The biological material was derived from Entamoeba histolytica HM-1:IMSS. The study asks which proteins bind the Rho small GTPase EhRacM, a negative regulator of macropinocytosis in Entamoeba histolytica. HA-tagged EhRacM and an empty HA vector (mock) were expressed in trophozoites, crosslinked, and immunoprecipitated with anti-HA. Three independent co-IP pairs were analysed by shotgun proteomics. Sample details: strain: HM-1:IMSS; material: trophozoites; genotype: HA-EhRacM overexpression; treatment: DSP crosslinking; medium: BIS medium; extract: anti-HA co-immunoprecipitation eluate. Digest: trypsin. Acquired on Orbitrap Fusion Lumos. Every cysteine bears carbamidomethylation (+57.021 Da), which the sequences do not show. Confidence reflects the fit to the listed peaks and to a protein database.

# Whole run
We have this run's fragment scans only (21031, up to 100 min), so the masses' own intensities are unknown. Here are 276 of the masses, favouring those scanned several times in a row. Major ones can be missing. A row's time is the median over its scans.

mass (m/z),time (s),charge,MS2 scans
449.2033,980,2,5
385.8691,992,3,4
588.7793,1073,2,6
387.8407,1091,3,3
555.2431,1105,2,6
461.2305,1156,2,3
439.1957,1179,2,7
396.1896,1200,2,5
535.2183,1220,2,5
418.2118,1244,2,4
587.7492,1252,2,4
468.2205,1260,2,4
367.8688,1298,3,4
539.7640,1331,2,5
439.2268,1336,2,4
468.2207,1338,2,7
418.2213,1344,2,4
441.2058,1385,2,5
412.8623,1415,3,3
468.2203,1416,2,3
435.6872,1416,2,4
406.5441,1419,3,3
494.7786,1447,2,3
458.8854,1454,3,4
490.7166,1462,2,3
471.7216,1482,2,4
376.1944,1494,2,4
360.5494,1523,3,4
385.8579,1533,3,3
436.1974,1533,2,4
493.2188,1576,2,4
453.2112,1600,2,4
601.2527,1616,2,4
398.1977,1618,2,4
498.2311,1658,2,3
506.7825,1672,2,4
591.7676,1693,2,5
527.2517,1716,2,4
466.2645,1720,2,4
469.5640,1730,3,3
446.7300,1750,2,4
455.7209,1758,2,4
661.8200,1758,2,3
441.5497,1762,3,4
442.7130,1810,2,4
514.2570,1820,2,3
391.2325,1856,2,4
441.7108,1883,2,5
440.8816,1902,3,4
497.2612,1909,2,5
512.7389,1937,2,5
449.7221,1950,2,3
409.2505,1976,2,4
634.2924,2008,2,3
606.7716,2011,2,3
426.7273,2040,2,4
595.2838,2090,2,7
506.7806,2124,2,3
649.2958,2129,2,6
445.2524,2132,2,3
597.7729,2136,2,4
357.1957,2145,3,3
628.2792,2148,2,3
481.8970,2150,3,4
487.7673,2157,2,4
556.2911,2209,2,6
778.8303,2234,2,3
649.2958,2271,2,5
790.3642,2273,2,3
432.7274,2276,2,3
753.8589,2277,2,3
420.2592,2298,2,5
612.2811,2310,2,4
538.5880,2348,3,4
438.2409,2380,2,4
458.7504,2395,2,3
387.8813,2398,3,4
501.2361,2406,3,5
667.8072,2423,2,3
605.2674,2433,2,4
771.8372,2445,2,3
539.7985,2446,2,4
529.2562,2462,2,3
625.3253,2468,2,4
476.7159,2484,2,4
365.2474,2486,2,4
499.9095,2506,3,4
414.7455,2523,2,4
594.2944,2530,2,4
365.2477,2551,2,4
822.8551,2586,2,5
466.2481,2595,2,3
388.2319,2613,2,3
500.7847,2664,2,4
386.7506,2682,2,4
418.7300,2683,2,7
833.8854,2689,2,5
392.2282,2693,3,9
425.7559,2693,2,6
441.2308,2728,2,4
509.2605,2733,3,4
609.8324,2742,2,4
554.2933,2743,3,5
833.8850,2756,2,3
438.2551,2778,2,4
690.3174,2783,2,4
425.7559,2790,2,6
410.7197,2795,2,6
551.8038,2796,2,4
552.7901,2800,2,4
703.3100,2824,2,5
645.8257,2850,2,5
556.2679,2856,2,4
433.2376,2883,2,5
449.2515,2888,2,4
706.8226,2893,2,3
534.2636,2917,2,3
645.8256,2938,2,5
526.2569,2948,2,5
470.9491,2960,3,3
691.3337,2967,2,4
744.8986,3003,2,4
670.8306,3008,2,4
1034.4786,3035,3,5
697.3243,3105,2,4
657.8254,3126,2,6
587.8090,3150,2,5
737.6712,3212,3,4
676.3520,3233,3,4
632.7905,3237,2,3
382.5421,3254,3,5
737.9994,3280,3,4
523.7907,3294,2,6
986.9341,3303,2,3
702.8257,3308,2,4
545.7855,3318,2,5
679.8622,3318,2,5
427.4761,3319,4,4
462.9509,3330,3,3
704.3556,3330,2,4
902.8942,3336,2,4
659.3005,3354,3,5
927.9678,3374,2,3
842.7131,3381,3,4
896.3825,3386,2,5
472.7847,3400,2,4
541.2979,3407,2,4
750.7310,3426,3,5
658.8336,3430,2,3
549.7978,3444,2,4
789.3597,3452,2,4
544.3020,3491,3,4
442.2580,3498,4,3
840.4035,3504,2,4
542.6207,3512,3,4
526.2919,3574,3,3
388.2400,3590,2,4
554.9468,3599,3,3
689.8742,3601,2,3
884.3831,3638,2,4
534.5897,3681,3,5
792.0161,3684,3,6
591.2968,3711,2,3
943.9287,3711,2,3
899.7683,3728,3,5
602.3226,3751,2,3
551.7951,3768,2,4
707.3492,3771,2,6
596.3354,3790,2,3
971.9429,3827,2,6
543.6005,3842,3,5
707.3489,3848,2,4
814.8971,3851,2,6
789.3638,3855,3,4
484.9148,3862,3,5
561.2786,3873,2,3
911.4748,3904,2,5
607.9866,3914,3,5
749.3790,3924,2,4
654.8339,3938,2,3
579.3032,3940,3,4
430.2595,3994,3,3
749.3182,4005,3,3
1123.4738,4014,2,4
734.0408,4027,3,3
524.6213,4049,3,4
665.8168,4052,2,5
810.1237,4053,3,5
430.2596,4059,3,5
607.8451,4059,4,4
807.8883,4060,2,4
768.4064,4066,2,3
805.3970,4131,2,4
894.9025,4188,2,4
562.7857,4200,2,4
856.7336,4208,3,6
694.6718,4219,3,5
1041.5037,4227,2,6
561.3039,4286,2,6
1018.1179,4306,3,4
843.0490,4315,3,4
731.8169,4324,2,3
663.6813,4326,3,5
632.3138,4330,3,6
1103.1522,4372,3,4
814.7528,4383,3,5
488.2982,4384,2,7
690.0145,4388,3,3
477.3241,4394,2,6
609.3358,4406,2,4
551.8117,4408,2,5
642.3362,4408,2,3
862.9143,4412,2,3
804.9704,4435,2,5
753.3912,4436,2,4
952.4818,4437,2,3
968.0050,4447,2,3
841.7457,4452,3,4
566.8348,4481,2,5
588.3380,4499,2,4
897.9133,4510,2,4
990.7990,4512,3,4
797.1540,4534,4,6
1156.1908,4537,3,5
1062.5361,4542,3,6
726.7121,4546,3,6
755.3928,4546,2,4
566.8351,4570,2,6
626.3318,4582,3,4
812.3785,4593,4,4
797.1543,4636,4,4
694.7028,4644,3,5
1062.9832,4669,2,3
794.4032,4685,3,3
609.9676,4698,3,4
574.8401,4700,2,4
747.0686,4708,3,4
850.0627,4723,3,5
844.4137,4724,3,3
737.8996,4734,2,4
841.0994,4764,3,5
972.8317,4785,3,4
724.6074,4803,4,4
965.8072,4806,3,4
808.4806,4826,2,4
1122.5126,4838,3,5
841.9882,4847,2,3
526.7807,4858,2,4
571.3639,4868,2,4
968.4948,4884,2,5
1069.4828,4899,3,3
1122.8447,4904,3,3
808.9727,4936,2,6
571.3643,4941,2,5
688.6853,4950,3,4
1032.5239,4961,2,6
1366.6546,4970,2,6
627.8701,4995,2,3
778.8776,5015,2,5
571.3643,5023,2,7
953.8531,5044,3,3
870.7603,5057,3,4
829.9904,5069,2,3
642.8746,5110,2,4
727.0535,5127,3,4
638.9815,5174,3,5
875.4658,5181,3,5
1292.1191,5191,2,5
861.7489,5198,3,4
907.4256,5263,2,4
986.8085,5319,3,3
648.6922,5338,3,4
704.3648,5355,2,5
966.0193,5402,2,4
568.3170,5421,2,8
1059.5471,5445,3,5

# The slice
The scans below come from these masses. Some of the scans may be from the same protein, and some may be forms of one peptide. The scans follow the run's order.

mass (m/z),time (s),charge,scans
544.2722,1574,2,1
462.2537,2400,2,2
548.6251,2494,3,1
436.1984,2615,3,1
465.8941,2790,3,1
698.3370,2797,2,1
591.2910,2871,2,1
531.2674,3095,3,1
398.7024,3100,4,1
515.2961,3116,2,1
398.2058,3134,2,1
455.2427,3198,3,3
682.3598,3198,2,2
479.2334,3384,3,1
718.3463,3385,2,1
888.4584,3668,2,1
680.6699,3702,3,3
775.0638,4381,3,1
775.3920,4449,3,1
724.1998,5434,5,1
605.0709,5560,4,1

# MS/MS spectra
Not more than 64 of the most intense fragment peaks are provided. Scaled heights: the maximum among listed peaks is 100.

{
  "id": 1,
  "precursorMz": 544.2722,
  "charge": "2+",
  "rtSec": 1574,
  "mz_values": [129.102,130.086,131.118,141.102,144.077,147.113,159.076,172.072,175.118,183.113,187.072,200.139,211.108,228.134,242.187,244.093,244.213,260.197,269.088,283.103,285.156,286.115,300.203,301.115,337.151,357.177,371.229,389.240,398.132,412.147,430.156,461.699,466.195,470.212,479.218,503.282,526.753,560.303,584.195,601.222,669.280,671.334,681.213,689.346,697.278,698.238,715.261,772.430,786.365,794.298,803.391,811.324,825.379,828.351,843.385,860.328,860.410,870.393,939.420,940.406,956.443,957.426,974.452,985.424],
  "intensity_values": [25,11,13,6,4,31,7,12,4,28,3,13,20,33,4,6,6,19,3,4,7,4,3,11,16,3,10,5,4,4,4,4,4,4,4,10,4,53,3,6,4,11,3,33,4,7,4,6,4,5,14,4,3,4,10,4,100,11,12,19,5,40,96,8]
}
Top candidate: INGNEGNELK
Est. probability: 0.99
Next best: none
Peak assignments:
129.10  y1-H2O
130.09  y1-NH3
144.08  internal NG-CO
147.11  y1
159.08  internal EG-CO
172.07  internal NG
187.07  internal EG
200.14  a2
211.11  b2-NH3
228.13  b2
242.19  y2-H2O
244.09  internal NE
260.20  y2
283.10  internal GNE-H2O
285.16  b3
286.12  internal NGN
301.12  internal GNE
357.18  internal NEL
371.23  y3-H2O
389.24  y3
430.16  internal EGNE
479.22  y9-NH3++
503.28  y4
560.30  y5
671.33  y6-H2O
689.35  y6
786.37  y7-NH3
803.39  y7
811.32  b8-NH3
828.35  b8
843.39  y8-NH3
860.41  y8
956.44  y9-H2O
957.43  y9-NH3
974.45  y9

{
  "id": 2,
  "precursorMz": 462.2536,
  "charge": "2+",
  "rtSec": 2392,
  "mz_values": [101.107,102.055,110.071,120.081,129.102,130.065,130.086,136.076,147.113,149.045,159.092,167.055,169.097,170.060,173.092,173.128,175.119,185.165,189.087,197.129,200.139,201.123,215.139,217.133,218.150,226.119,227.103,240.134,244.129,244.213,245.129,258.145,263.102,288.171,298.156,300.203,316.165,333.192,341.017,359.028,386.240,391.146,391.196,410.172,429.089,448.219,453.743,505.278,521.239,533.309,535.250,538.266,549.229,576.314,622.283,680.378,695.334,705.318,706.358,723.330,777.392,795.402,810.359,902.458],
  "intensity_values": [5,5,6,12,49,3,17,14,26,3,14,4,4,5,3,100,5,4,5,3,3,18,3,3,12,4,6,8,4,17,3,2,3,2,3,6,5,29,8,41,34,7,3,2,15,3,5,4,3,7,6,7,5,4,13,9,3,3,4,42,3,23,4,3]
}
Top candidate: KDFFPAAK
Est. probability: 0.99
Next best: none
Peak assignments:
101.11  a1
120.08  imm F
129.10  y1-H2O
130.09  y1-NH3
147.11  y1
200.14  y2-H2O
201.12  y2-NH3
218.15  y2
226.12  b2-H2O
227.10  b2-NH3
240.13  internal PAA
244.13  b2
316.17  internal FPA
386.24  y4
391.20  b3
410.17  internal DFF
453.74  precursor-NH3++
521.24  b4-NH3
533.31  y5
538.27  b4
680.38  y6
706.36  b6
777.39  b7
795.40  y7

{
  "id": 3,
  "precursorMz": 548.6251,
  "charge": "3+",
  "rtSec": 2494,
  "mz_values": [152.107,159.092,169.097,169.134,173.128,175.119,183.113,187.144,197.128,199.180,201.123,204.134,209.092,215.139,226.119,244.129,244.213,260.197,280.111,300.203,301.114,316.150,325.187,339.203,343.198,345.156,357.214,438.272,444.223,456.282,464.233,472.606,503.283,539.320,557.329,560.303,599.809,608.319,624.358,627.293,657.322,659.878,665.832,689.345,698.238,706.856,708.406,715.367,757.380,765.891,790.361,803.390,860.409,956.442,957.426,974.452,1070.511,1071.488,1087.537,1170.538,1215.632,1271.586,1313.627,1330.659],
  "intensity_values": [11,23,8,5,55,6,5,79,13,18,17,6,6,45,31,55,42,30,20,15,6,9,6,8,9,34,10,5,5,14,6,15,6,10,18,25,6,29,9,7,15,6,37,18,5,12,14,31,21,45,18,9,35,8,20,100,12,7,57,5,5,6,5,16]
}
Relative to scan 1, the neutral mass is about 556.32 Da heavier. Recurring here: scan 1's y2, y4, y5, y6, y7, y8 and y9.
Top candidate: ITVDKINGNEGNELK
Est. probability: 0.99
Next best: none
Peak assignments:
173.13  internal TV-CO
183.11  internal TV-H2O
187.14  a2
197.13  b2-H2O
201.12  internal TV
215.14  b2
244.13  internal DK
260.20  y2
301.11  internal GNE
316.15  internal TVD
343.20  internal VDK
357.21  internal DKI
444.22  y12+++
456.28  internal VDKI
503.28  y4
539.32  b5-H2O
557.33  b5
560.30  y5
599.81  y11-NH3++
608.32  y11++
657.32  y12-NH3++
665.83  y12++
689.35  y6
706.86  y13-NH3++
715.37  y13++
757.38  y14-NH3++
765.89  y14++
803.39  y7
860.41  y8
956.44  y9-H2O
957.43  y9-NH3
974.45  y9
1070.51  y10-NH3
1087.54  y10
1215.63  y11
1313.63  y12-NH3
1330.66  y12

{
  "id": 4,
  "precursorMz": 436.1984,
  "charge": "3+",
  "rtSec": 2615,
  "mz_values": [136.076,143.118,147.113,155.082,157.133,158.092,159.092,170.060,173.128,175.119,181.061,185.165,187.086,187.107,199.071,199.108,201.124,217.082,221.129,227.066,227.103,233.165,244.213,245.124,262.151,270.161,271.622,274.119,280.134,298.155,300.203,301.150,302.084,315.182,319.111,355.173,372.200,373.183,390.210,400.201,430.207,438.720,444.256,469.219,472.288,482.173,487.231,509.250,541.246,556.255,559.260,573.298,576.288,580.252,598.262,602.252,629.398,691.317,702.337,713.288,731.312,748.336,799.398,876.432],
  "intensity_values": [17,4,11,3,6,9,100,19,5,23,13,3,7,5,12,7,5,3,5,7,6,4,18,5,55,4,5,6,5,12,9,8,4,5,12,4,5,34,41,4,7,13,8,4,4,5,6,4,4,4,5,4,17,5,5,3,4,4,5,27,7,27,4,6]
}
Top candidate: EDWKGDWQSR
Est. probability: 0.99
Next best: none
Peak assignments:
158.09  y1-NH3
159.09  imm W
175.12  y1
217.08  a2
227.07  b2-H2O
245.12  y2-NH3
262.15  y2
301.15  internal KGD
315.18  internal WK
372.20  y3-H2O
373.18  y3-NH3
390.21  y3
430.21  y7-NH3++
438.72  y7++
487.23  internal DWKG
541.25  b4-H2O
576.29  y4
598.26  b5-H2O
691.32  y5
713.29  b6-H2O
748.34  y6
876.43  y7

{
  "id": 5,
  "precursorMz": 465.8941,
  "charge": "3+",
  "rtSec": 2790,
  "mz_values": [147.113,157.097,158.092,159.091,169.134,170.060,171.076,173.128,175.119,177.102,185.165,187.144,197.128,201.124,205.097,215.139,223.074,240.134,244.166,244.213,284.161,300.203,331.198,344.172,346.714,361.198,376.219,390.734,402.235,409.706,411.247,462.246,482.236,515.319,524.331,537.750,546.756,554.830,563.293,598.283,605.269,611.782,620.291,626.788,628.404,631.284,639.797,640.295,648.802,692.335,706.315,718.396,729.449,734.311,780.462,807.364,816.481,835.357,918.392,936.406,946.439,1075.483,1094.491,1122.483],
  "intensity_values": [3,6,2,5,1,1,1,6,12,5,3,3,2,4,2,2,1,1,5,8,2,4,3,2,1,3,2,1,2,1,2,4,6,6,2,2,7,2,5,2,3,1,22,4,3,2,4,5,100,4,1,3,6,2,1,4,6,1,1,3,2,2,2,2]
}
Top candidate: VGFERDETTWR
Est. probability: 0.99
Next best: none
Peak assignments:
157.10  b2
158.09  y1-NH3
159.09  imm W
175.12  y1
177.10  internal GF-CO
205.10  internal GF
344.17  y2-NH3
361.20  y2
462.25  y3
482.24  y7++
537.75  y8-H2O++
546.76  y8++
563.29  y4
611.78  y9-NH3++
620.29  y9++
639.80  y10-H2O++
640.30  y10-NH3++
648.80  y10++
692.34  y5
807.36  y6
946.44  y7-NH3
1075.48  y8-NH3
Further peaks fit a co-eluting peptide: LSTILASPK (2+, m/z 465.29): y1 147.11, b2 201.12, y2 244.17, y3 331.20, y4 402.24, y5 515.32, y6 628.40, y7 729.45, y8 816.48

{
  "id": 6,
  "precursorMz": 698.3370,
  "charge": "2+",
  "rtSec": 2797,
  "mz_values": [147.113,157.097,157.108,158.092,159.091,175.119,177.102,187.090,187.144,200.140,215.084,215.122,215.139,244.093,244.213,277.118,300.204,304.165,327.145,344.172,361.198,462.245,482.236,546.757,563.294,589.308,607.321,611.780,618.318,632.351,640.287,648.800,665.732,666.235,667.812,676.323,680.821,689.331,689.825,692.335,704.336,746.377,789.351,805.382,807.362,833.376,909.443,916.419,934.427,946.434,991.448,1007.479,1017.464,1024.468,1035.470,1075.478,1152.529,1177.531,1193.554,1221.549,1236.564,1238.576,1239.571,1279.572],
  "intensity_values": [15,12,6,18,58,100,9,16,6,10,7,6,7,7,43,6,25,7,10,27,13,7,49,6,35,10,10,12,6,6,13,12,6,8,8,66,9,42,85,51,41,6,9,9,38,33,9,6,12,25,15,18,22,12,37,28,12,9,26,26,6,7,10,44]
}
Same neutral mass as scan 5, in a different charge state and at about the same time. Recurring here: scan 5's y2, y3, y4, y5, y6, y7++, y8++ and y10++.
Top candidate: VGFERDETTWR
Est. probability: 0.99
Next best: none
Peak assignments:
157.10  b2
157.11  y1-H2O
158.09  y1-NH3
159.09  imm W
175.12  y1
277.12  internal FE
304.17  b3
344.17  y2-NH3
361.20  y2
462.25  y3
482.24  y7++
546.76  y8++
563.29  y4
589.31  b5
611.78  y9-NH3++
640.29  y10-NH3++
648.80  y10++
689.33  precursor-H2O++
689.83  precursor-NH3++
692.34  y5
704.34  b6
789.35  y6-H2O
805.38  a7
807.36  y6
833.38  b7
916.42  b8-H2O
934.43  b8
946.43  y7-NH3
1007.48  a9
1017.46  b9-H2O
1035.47  b9
1075.48  y8-NH3
1193.55  a10
1221.55  b10
1239.57  y9
1279.57  y10-NH3

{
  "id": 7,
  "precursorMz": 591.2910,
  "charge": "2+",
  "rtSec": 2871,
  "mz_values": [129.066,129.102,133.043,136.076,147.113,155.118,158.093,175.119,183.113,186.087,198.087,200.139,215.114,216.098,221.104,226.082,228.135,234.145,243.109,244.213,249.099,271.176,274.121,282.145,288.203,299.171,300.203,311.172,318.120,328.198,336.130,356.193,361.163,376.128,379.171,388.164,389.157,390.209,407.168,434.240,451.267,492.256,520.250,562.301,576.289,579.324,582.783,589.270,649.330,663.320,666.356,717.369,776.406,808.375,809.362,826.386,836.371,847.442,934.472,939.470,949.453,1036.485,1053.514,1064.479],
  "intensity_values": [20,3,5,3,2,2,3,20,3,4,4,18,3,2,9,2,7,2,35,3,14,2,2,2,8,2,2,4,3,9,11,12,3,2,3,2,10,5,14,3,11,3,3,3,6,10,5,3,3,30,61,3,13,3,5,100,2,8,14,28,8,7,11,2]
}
Top candidate: GANLCSQYLR
Est. probability: 0.99
Next best: none
Peak assignments:
129.07  b2
133.04  imm C(cam)
136.08  imm Y
158.09  y1-NH3
175.12  y1
186.09  internal AN
198.09  internal SQ-H2O
200.14  internal NL-CO
215.11  a3
216.10  internal SQ
226.08  b3-NH3
228.14  internal NL
243.11  b3
271.18  y2-NH3
274.12  internal LC
288.20  y2
299.17  internal ANL
328.20  a4
356.19  b4
376.13  internal CSQ
388.16  internal NLC
434.24  y3-NH3
451.27  y3
562.30  y4-NH3
579.32  y4
582.78  precursor-NH3++
649.33  y5-NH3
666.36  y5
808.38  y6-H2O
809.36  y6-NH3
826.39  y6
939.47  y7
1036.49  y8-NH3
1053.51  y8

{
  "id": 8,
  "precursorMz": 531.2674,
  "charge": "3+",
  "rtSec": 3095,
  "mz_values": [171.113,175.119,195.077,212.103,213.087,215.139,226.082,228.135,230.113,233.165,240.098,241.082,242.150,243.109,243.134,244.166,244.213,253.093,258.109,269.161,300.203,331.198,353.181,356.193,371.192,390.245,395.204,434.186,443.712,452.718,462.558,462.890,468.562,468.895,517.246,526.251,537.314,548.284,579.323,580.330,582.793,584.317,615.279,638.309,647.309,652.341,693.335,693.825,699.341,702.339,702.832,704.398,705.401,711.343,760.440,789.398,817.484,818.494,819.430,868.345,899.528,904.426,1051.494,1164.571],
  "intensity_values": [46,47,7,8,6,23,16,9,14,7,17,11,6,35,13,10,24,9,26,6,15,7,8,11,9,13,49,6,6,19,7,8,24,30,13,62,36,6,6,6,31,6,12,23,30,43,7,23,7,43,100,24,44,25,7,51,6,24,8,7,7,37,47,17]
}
Top candidate: AVQEIFDHDFSKR
Est. probability: 0.99
Next best: none
Peak assignments:
171.11  b2
175.12  y1
215.14  internal EI-CO
228.14  internal VQ
230.11  internal QE-CO
240.10  internal QE-H2O
243.13  internal EI
253.09  internal DH
258.11  internal QE
269.16  y4++
353.18  internal QEI-H2O
371.19  internal QEI
390.25  y3
395.20  y6++
443.71  y7-H2O++
452.72  y7++
517.25  y8-H2O++
526.25  y8++
537.31  y4
582.79  y9++
638.31  y10-H2O++
647.31  y10++
652.34  y5
702.34  y11-H2O++
702.83  y11-NH3++
711.34  y11++
789.40  y6
904.43  y7
1051.49  y8
1164.57  y9
Further peaks fit a co-eluting peptide: NQLPYLSPK (2+, m/z 530.30): b2 243.11, y2 244.17, y3 331.20, b3 356.19, y6 704.40, y7 817.48

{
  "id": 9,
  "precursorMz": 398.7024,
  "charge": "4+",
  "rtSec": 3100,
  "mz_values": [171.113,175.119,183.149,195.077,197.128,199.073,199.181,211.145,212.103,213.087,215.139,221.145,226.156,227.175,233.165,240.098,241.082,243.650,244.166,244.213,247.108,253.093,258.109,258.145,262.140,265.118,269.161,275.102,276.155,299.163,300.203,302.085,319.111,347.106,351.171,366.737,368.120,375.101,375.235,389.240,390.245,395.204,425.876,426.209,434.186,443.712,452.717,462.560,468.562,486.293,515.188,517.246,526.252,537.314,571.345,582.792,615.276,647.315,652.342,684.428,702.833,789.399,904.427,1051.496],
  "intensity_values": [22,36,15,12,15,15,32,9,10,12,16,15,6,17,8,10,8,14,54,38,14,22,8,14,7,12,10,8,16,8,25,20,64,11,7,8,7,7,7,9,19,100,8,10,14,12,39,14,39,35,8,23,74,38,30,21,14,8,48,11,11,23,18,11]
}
The same neutral mass as scan 8, in a different charge state and at about the same time. Shared peaks include scan 8's y6, y6++, y7, y7++, y8, y8++, y9++ and y10++.
Top candidate: AVQEIFDHDFSKR
Est. probability: 0.99
Next best: none
Peak assignments:
171.11  b2
175.12  y1
240.10  internal QE-H2O
253.09  internal DH
258.11  internal QE
269.16  y4++
351.17  y8+++
368.12  internal DHD
390.25  y3
395.20  y6++
443.71  y7-H2O++
452.72  y7++
515.19  internal FDHD
517.25  y8-H2O++
526.25  y8++
537.31  y4
582.79  y9++
647.32  y10++
652.34  y5
702.83  y11-NH3++
789.40  y6
904.43  y7
1051.50  y8

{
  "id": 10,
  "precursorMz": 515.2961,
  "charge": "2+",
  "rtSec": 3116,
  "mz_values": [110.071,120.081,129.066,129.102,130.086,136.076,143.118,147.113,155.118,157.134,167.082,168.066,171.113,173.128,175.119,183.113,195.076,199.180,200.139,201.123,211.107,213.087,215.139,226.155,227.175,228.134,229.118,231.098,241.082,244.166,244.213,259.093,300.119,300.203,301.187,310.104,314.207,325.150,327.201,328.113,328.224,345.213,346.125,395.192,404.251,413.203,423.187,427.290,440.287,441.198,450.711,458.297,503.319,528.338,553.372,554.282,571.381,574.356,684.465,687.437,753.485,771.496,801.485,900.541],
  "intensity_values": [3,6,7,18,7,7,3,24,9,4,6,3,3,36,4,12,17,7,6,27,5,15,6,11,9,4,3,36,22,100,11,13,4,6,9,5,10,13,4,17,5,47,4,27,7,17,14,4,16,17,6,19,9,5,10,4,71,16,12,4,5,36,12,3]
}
Top candidate: EESILLTPK
Est. probability: 0.99
Next best: none
Peak assignments:
129.10  y1-H2O
130.09  y1-NH3
147.11  y1
173.13  internal SI-CO
183.11  internal SI-H2O
199.18  internal IL-CO
201.12  internal SI
215.14  internal LT
226.16  y2-H2O
227.18  internal IL
231.10  a2
241.08  b2-H2O
244.17  y2
259.09  b2
314.21  internal SIL
327.20  y3-H2O
328.11  b3-H2O
328.22  internal LLT
345.21  y3
346.13  b3
427.29  internal SILL
440.29  y4-H2O
441.20  b4-H2O
458.30  y4
553.37  y5-H2O
554.28  b5-H2O
571.38  y5
684.47  y6
753.49  y7-H2O
771.50  y7
900.54  y8
Further peaks fit a co-eluting peptide: EVNLAVSGIK (2+, m/z 515.30): b2 229.12, y4 404.25, y5 503.32, y6 574.36, y7 687.44, y8 801.49

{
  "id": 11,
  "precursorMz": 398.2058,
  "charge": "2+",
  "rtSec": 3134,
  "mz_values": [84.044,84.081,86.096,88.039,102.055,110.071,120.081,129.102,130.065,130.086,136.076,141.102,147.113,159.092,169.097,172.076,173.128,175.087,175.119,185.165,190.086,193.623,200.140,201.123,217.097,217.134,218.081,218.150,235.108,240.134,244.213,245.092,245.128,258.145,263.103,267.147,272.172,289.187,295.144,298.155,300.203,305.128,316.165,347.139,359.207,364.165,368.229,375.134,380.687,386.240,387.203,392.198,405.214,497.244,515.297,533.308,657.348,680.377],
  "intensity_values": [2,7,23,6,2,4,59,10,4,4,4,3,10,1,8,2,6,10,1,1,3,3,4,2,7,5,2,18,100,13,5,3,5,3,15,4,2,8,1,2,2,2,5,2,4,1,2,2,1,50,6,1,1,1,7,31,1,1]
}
Relative to scan 2, the neutral mass is about 128.10 Da lighter. The peaks in common include scan 2's y1, y2, y4, y5 and y6. Shifted by that mass: that scan's b3 to 263.10 (b2 here).
Top candidate: DFFPAAK
Est. probability: 0.99
Next best: none
Peak assignments:
84.08  imm K-NH3
88.04  a1
120.08  imm F
129.10  y1-H2O
130.09  y1-NH3
141.10  internal PA-CO
147.11  y1
169.10  internal PA
193.62  y4++
200.14  y2-H2O
201.12  y2-NH3
217.13  internal FP-CO
218.15  y2
235.11  a2
240.13  internal PAA
245.09  b2-H2O
245.13  internal FP
263.10  b2
267.15  internal FF-CO
289.19  y3
295.14  internal FF
316.17  internal FPA
368.23  y4-H2O
386.24  y4
387.20  internal FPAA
392.20  internal FFP
533.31  y5
680.38  y6

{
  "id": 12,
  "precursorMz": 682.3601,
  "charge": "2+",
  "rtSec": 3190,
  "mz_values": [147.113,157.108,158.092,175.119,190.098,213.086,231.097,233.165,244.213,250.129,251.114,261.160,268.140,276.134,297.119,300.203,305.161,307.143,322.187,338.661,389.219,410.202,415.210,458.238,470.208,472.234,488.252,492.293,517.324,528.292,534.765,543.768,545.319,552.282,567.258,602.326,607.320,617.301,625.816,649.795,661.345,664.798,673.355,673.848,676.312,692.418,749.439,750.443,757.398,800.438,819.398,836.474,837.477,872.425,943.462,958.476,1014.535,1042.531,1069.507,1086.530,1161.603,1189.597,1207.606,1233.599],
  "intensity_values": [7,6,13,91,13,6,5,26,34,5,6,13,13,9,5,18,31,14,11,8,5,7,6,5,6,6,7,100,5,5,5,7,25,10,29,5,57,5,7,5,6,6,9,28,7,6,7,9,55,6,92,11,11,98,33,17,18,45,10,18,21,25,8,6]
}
Top candidate: LFQRPDDAVFR
Est. probability: 0.99
Next best: none
Peak assignments:
157.11  y1-H2O
158.09  y1-NH3
175.12  y1
213.09  internal PD
233.17  a2
261.16  b2
276.13  internal FQ
305.16  y2-NH3
322.19  y2
389.22  b3
410.20  y7++
472.23  b8++
488.25  y8++
492.29  y4
517.32  a4
528.29  b4-NH3
543.77  y9-NH3++
545.32  b4
552.28  y9++
607.32  y5
617.30  y10-NH3++
625.82  y10++
673.36  precursor-H2O++
673.85  precursor-NH3++
757.40  b6
819.40  y7
872.43  b7
943.46  b8
958.48  y8-NH3
1014.54  a9
1042.53  b9
1086.53  y9-NH3
1161.60  a10
1189.60  b10
1233.60  y10-NH3

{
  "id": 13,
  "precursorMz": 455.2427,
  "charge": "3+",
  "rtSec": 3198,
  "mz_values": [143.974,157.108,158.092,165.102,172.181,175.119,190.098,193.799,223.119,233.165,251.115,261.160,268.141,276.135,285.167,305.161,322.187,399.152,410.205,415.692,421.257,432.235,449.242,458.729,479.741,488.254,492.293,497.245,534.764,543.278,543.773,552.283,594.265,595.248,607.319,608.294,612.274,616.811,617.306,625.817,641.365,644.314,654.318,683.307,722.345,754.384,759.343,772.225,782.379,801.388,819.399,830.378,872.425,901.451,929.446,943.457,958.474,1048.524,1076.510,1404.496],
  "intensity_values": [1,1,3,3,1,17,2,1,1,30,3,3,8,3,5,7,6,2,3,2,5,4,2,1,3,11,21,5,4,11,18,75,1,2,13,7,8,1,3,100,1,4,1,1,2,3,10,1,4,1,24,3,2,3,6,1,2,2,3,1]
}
Same neutral mass as scan 12, in a different charge state and at about the same time. Recurring here: that scan's y2, y4, y5, y7, y7++, y8++, y9++ and y10++.
Top candidate: LFQRPDDAVFR
Est. probability: 0.99
Next best: none
Peak assignments:
157.11  y1-H2O
158.09  y1-NH3
175.12  y1
233.17  a2
261.16  b2
276.14  internal FQ
285.17  internal QR
305.16  y2-NH3
322.19  y2
399.15  internal PDDA
410.21  y7++
421.26  y3
432.24  internal FQR
449.24  precursor-H2O+++
479.74  y8-NH3++
488.25  y8++
492.29  y4
497.25  internal QRPD
543.28  y9-H2O++
543.77  y9-NH3++
552.28  y9++
607.32  y5
616.81  y10-H2O++
617.31  y10-NH3++
625.82  y10++
722.35  y6
801.39  y7-H2O
819.40  y7
872.43  b7
943.46  b8
958.47  y8-NH3

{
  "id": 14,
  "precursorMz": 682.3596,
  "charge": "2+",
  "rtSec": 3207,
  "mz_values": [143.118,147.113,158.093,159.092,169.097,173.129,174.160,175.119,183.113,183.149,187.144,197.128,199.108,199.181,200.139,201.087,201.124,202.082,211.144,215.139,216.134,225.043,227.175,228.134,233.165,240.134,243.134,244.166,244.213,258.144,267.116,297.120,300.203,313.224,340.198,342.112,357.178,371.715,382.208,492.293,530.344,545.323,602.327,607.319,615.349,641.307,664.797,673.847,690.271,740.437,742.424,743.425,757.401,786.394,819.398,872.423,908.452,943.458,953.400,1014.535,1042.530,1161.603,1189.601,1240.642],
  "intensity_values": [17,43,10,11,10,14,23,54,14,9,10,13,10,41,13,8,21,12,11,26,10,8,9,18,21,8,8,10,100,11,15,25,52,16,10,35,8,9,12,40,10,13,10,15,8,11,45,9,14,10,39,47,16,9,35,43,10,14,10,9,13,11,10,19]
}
The same precursor as scan 12 and at about the same time. Shared peaks include scan 12's b7, b8, b9, b10, y1, y4, y5 and y7.
Top candidate: LFQRPDDAVFR
Est. probability: 0.99
Next best: none
Peak assignments:
158.09  y1-NH3
175.12  y1
233.17  a2
492.29  y4
545.32  b4
607.32  y5
673.85  precursor-NH3++
757.40  b6
819.40  y7
872.42  b7
943.46  b8
1014.54  a9
1042.53  b9
1161.60  a10
1189.60  b10

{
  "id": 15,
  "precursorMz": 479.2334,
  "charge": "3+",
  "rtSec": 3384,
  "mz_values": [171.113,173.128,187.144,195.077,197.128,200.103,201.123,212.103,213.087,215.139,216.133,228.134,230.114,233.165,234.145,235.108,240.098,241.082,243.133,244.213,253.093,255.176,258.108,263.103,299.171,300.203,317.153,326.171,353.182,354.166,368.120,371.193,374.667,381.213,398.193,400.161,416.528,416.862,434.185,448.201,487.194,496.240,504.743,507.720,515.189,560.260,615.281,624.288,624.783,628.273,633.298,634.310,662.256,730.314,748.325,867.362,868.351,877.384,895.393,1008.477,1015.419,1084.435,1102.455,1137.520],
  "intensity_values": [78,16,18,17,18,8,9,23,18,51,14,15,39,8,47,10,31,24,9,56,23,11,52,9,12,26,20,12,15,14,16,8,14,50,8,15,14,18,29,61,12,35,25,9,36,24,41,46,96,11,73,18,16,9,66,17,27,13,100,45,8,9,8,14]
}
Compared with scan 8, the neutral mass is about 156.10 Da lighter. Shared peaks include scan 8's b2. Shifted by that mass, divided by the ion's charge: scan 8's y3 to 234.15 (y2 here), y4 to 381.21 (y3 here), y5 to 496.24 (y4 here), y6 to 633.30 (y5 here), y6++ to 317.15 (y5++ here).
Top candidate: AVQEIFDHDFSK
Est. probability: 0.99
Next best: none
Peak assignments:
171.11  b2
215.14  internal EI-CO
216.13  y2-H2O
228.13  internal VQ
230.11  internal QE-CO
234.15  y2
235.11  internal FS
240.10  internal QE-H2O
243.13  internal EI
253.09  internal DH
258.11  internal QE
263.10  internal FD
299.17  b3
317.15  y5++
353.18  internal QEI-H2O
368.12  internal DHD
371.19  internal QEI
374.67  y6++
381.21  y3
400.16  internal FDH
448.20  y7++
487.19  internal HDFS
496.24  y4
504.74  y8++
515.19  internal FDHD
560.26  y9-H2O++
624.29  y10-H2O++
624.78  y10-NH3++
633.30  y5
730.31  y6-H2O
748.33  y6
877.38  y7-H2O
895.39  y7
1008.48  y8
1137.52  y9

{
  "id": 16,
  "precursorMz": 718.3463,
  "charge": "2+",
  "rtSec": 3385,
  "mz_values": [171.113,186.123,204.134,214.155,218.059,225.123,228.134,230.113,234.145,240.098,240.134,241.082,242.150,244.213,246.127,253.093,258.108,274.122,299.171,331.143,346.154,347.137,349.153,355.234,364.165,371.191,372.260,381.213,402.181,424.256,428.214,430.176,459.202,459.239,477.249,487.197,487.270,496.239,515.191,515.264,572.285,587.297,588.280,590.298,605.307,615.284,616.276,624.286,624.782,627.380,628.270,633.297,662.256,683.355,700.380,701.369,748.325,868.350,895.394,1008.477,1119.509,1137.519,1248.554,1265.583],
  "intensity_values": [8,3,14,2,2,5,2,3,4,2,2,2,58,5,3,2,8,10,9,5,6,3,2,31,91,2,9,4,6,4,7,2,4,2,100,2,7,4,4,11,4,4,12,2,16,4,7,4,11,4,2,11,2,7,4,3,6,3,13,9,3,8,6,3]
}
Same neutral mass as scan 15, at another charge and at about the same time. Recurring here: scan 15's y2, y3, y4, y5, y6, y7, y8 and y9.
Top candidate: AVQEIFDHDFSK
Est. probability: 0.99
Next best: none
Peak assignments:
171.11  b2
234.15  y2
299.17  b3
371.19  internal QEI
381.21  y3
428.21  b4
487.20  internal HDFS
496.24  y4
515.19  internal FDHD
615.28  y5-H2O
616.28  y5-NH3
624.29  y10-H2O++
624.78  y10-NH3++
633.30  y5
748.33  y6
895.39  y7
1008.48  y8
1119.51  y9-H2O
1137.52  y9
1248.55  y10-NH3
1265.58  y10

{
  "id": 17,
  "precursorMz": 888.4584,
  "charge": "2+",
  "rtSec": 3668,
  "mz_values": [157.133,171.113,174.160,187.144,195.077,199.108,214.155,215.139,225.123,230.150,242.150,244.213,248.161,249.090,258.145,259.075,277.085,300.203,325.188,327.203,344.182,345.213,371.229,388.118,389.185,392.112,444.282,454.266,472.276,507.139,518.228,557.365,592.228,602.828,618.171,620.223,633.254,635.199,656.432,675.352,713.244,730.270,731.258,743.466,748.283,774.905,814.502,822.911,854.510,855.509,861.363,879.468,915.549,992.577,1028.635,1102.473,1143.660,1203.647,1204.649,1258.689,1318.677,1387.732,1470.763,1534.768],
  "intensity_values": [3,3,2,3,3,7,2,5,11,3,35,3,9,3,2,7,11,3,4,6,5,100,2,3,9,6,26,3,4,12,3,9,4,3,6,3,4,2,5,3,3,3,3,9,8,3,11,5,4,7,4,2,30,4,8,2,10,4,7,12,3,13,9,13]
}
Top candidate: LQM[Oxidation]EDDITASVIVPTK
Est. probability: 0.99
Next best: none
Peak assignments:
171.11  internal PT-CO
187.14  internal IT-CO
199.11  internal PT
214.16  a2
215.14  internal IT
225.12  b2-NH3
230.15  y2-H2O
242.15  b2
248.16  y2
249.09  internal M[Oxidation]E-CO
258.15  internal ASV
259.08  internal M[Oxidation]E-H2O
277.09  internal M[Oxidation]E
325.19  b3-CH4SO
327.20  y3-H2O
345.21  y3
371.23  internal ASVI
389.19  b3
392.11  internal M[Oxidation]ED
444.28  y4
507.14  internal M[Oxidation]EDD
518.23  b4
557.37  y5
633.25  b5
656.43  y6
730.27  b6-H2O
731.26  b6-NH3
743.47  y7
748.28  b6
814.50  y8
822.91  y15-H2O++
861.36  b7
915.55  y9
1028.64  y10
1102.47  b10-H2O
1143.66  y11
1258.69  y12
1387.73  y13
1470.76  y14-CH4SO
1534.77  y14

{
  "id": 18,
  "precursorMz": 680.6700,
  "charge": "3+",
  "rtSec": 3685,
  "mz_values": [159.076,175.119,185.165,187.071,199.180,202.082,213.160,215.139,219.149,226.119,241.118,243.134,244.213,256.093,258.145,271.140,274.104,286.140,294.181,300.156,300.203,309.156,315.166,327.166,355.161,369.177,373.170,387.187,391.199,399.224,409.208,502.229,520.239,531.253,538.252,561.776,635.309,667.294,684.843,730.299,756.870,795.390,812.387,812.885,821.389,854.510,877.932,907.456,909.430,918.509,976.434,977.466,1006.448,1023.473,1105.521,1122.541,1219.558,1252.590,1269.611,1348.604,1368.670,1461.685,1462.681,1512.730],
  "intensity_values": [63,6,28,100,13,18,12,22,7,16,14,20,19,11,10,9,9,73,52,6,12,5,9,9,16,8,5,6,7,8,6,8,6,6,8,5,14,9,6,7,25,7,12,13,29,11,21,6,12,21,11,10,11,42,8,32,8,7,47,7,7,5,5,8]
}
Top candidate: DAVIEGSVFVNNKEEDFK
Est. probability: 0.99
Next best: none
Peak assignments:
159.08  a2
185.17  internal VI-CO
187.07  b2
213.16  internal VI
215.14  internal IE-CO
243.13  internal IE
256.09  internal EGS-H2O
258.15  a3
274.10  internal EGS
286.14  b3
294.18  y2
300.16  internal IEG
369.18  internal KEE-H2O
373.17  internal EGSV
387.19  internal KEE
391.20  y3-H2O
399.22  b4
409.21  y3
520.24  y4-H2O
538.25  y4
561.78  y9++
635.31  y10++
667.29  y5
684.84  y11++
756.87  y13++
795.39  y6
812.39  y14-H2O++
812.89  y14-NH3++
821.39  y14++
877.93  y15++
909.43  y7
1006.45  y8-NH3
1023.47  y8
1105.52  y9-NH3
1122.54  y9
1252.59  y10-NH3
1269.61  y10
1368.67  y11
1512.73  y13

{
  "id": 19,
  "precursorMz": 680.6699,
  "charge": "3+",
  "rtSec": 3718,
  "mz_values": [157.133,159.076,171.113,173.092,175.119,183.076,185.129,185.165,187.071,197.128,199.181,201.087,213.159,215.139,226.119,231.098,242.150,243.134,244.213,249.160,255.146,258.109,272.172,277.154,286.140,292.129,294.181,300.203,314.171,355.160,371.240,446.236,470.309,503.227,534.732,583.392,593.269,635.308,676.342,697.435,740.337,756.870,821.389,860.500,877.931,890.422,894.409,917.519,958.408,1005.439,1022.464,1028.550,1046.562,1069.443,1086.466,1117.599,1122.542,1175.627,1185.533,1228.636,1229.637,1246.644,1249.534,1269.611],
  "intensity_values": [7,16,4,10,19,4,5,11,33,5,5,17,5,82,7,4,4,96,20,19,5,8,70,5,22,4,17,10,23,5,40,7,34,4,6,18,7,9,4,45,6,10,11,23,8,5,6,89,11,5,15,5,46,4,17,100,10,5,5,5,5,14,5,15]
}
The same precursor as scan 18. The peaks in common include scan 18's b3, y2, y9, y10, y10++, y13++, y14++ and y15++.
Top candidate: DAVIEGSVFVNNKEEDFK
Est. probability: 0.90
Next best: none
Peak assignments:
159.08  a2
187.07  b2
277.15  y2-NH3
286.14  b3
294.18  y2
635.31  y10++
756.87  y13++
821.39  y14++
877.93  y15++
1122.54  y9
1269.61  y10
Further peaks fit a co-eluting peptide: LEAEGYNLVVPR (2+, m/z 680.37): y1 175.12, b2 243.13, y2 272.17, b3 314.17, y3 371.24, y4 470.31, y5 583.39, y6 697.44, y7 860.50, b8 890.42, y8 917.52, y9 1046.56, y10 1117.60, y11 1246.64

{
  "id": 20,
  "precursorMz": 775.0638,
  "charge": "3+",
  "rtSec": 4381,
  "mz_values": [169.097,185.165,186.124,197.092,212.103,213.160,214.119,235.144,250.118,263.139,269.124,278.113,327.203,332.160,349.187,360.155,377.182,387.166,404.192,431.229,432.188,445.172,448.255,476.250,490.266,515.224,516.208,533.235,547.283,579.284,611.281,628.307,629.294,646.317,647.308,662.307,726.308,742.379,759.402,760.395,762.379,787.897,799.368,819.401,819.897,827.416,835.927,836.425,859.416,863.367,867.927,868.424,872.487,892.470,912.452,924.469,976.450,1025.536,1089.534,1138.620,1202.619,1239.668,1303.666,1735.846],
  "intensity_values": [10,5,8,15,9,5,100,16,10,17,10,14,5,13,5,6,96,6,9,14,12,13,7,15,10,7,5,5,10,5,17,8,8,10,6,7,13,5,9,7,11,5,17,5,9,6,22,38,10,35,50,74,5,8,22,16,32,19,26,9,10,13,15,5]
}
Top candidate: VNYVLPNGYTIILHDTM[Oxidation]TSR
Est. probability: 0.99
Next best: none
Peak assignments:
185.17  internal VL-CO
186.12  a2
197.09  b2-NH3
212.10  internal PN
213.16  internal VL
214.12  b2
235.14  internal YV-CO
250.12  internal NY-CO
263.14  internal YV
269.12  internal PNG
278.11  internal NY
349.19  a3
360.16  b3-NH3
377.18  b3
432.19  y7++
448.26  a4
476.25  b4
490.27  internal NYVL
533.24  internal PNGYT
547.28  y5-CH4SO
611.28  y5
646.32  internal PNGYTI
662.31  y6-CH4SO
726.31  y6
762.38  y13++
799.37  y7-CH4SO
819.40  y14++
819.90  y14++ iso1
835.93  y15-CH4SO++
836.43  y15-CH4SO++ iso1
859.42  y15-NH3++
863.37  y7
867.93  y15++
868.42  y15++ iso1
892.47  y16-CH4SO++
912.45  y8-CH4SO
924.47  y16++
976.45  y8
1025.54  y9-CH4SO
1089.53  y9
1138.62  y10-CH4SO
1202.62  y10
1239.67  y11-CH4SO
1303.67  y11

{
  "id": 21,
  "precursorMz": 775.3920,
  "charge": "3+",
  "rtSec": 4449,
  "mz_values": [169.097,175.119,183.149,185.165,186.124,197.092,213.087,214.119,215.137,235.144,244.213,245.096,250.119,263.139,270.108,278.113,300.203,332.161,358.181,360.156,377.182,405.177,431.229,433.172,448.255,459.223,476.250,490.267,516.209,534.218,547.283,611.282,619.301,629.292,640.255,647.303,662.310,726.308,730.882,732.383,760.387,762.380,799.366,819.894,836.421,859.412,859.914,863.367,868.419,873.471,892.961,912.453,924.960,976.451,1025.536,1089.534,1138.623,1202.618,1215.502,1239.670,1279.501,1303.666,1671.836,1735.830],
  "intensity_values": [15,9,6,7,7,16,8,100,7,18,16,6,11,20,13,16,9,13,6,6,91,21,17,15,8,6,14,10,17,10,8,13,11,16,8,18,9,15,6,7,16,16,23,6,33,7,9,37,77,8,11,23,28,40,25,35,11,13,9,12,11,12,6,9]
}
Against scan 20, the neutral mass is about 0.98 Da heavier. Recurring here: scan 20's y5, y6, y7, y8, y9, y10, y11 and y13++. Shifted by that mass, divided by the ion's charge: that scan's y14++ to 819.89, y15++ to 868.42, y16++ to 924.96.
Top candidate: VNYVLPN[Deamidated]GYTIILHDTM[Oxidation]TSR
Est. probability: 0.99
Next best: none
Peak assignments:
175.12  y1
186.12  a2
197.09  b2-NH3
213.09  internal PN[Deamidated]
214.12  b2
215.14  internal TI
235.14  internal YV-CO
250.12  internal NY-CO
263.14  internal YV
270.11  internal PN[Deamidated]G
278.11  internal NY
360.16  b3-NH3
377.18  b3
433.17  internal PN[Deamidated]GY
448.26  a4
459.22  b4-NH3
476.25  b4
490.27  internal NYVL
534.22  internal PN[Deamidated]GYT
547.28  y5-CH4SO
611.28  y5
647.30  internal PN[Deamidated]GYTI
662.31  y6-CH4SO
726.31  y6
762.38  y13++
799.37  y7-CH4SO
819.89  y14++
836.42  y15-CH4SO++
859.41  y15-H2O++
859.91  y15-NH3++
863.37  y7
868.42  y15++
892.96  y16-CH4SO++
912.45  y8-CH4SO
924.96  y16++
976.45  y8
1025.54  y9-CH4SO
1089.53  y9
1138.62  y10-CH4SO
1202.62  y10
1239.67  y11-CH4SO
1303.67  y11
1671.84  y15-CH4SO
1735.83  y15

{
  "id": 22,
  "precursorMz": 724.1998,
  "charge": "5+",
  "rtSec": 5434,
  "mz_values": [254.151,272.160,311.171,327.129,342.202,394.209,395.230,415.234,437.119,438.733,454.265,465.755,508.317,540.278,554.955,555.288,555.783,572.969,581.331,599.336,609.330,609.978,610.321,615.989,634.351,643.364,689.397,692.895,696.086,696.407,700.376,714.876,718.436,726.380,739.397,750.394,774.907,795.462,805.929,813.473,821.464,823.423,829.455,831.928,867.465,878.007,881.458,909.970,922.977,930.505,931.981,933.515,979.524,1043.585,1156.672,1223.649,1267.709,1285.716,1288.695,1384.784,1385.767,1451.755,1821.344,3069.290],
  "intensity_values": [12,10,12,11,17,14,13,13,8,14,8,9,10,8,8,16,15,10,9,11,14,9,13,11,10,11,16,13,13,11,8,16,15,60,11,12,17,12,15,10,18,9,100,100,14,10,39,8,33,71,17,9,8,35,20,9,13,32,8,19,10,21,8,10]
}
Top candidate: YAN[Deamidated]GEVKPIHILDPNVTLGTVVELLTPSHLFTK
Est. probability: 0.85
Next best: none
Peak assignments:
254.15  internal TLG-H2O
272.16  internal TLG
311.17  internal PNV
327.13  internal DPN
342.20  internal ILD
395.23  y3
415.23  y7++
454.27  internal EVKP
465.76  y8++
508.32  y4
554.96  b15+++
555.29  b15+++ iso1
555.78  b10++
634.35  y11-H2O++
643.36  y11++
689.40  internal PIHILD
692.90  y12++
726.38  b13++
774.91  b14++
821.46  y15++
823.42  b15-NH3++
829.46  y7
831.93  b15++
878.01  y16++
881.46  b16++
922.98  b17-H2O++
930.51  y8
931.98  b17++
979.52  b18-H2O++
1043.59  y9
1156.67  y10
1223.65  b11
1267.71  y11-H2O
1285.72  y11
1384.78  y12
1385.77  b26-H2O++
1451.76  b13

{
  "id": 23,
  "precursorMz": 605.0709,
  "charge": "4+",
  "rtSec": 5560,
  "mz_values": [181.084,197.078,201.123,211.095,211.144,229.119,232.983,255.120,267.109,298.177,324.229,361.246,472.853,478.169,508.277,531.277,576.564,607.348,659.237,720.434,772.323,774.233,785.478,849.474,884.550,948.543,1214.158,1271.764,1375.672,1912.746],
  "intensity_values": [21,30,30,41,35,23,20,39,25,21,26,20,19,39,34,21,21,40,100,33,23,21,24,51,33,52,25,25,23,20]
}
Top candidate: EHNDYISSISPLIVELVM[Oxidation]TIK
Est. probability: 0.99
Next best: none
Peak assignments:
201.12  internal IS
211.14  internal PL
229.12  internal VE
267.11  b2
298.18  internal ISP
324.23  internal PLI
361.25  y3
478.17  b4-H2O
508.28  y4
607.35  y5
659.24  b5
720.43  y6
772.32  b6
785.48  y7-CH4SO
849.47  y7
884.55  y8-CH4SO
948.54  y8
1271.76  y11

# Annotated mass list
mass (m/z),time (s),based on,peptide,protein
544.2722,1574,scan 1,INGNEGNELK,PEPCK2 (or a close relative)
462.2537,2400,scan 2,KDFFPAAK,PEPCK2 (or a close relative)
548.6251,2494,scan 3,ITVDKINGNEGNELK,PEPCK2 (or a close relative)
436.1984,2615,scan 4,EDWKGDWQSR,PEPCK2 (or a close relative)
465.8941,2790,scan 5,VGFERDETTWR,PEPCK2 (or a close relative)
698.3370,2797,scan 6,VGFERDETTWR,PEPCK2 (or a close relative)
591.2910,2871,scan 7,GANLCSQYLR,PEPCK2
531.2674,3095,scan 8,AVQEIFDHDFSKR,PEPCK2
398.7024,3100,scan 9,AVQEIFDHDFSKR,PEPCK2
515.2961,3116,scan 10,EESILLTPK,PEPCK2 (or a close relative)
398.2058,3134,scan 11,DFFPAAK,PEPCK2 (or a close relative)
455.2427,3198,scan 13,LFQRPDDAVFR,PEPCK2 (or a close relative)
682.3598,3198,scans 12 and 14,LFQRPDDAVFR,PEPCK2 (or a close relative)
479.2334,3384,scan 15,AVQEIFDHDFSK,PEPCK2
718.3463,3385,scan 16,AVQEIFDHDFSK,PEPCK2
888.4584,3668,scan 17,LQM[Oxidation]EDDITASVIVPTK,PEPCK2 (or a close relative)
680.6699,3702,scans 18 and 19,DAVIEGSVFVNNKEEDFK,PEPCK2 (or a close relative)
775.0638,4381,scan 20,VNYVLPNGYTIILHDTM[Oxidation]TSR,PEPCK2 (or a close relative)
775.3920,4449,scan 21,VNYVLPN[Deamidated]GYTIILHDTM[Oxidation]TSR,PEPCK2 (or a close relative)
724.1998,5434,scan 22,YAN[Deamidated]GEVKPIHILDPNVTLGTVVELLTPSHLFTK,PEPCK2 (or a close relative)
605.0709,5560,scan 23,EHNDYISSISPLIVELVM[Oxidation]TIK,PEPCK2 (or a close relative)

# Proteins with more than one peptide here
- Scans 1, 2, 3, 4, 5, 6, 7, 8, 9, 10, 11, 12, 13, 14, 15, 16, 17, 18, 19, 20, 21, 22 and 23: 16 peptides of PPi-type phosphoenolpyruvate carboxykinase 2 (PEPCK2, C4M1E4). These scans cover residues 436-464, 498-582, 587-611, 614-634, 640-663 and 687-697 of its 1153 residues. 13 of the peptides could also come from a close relative.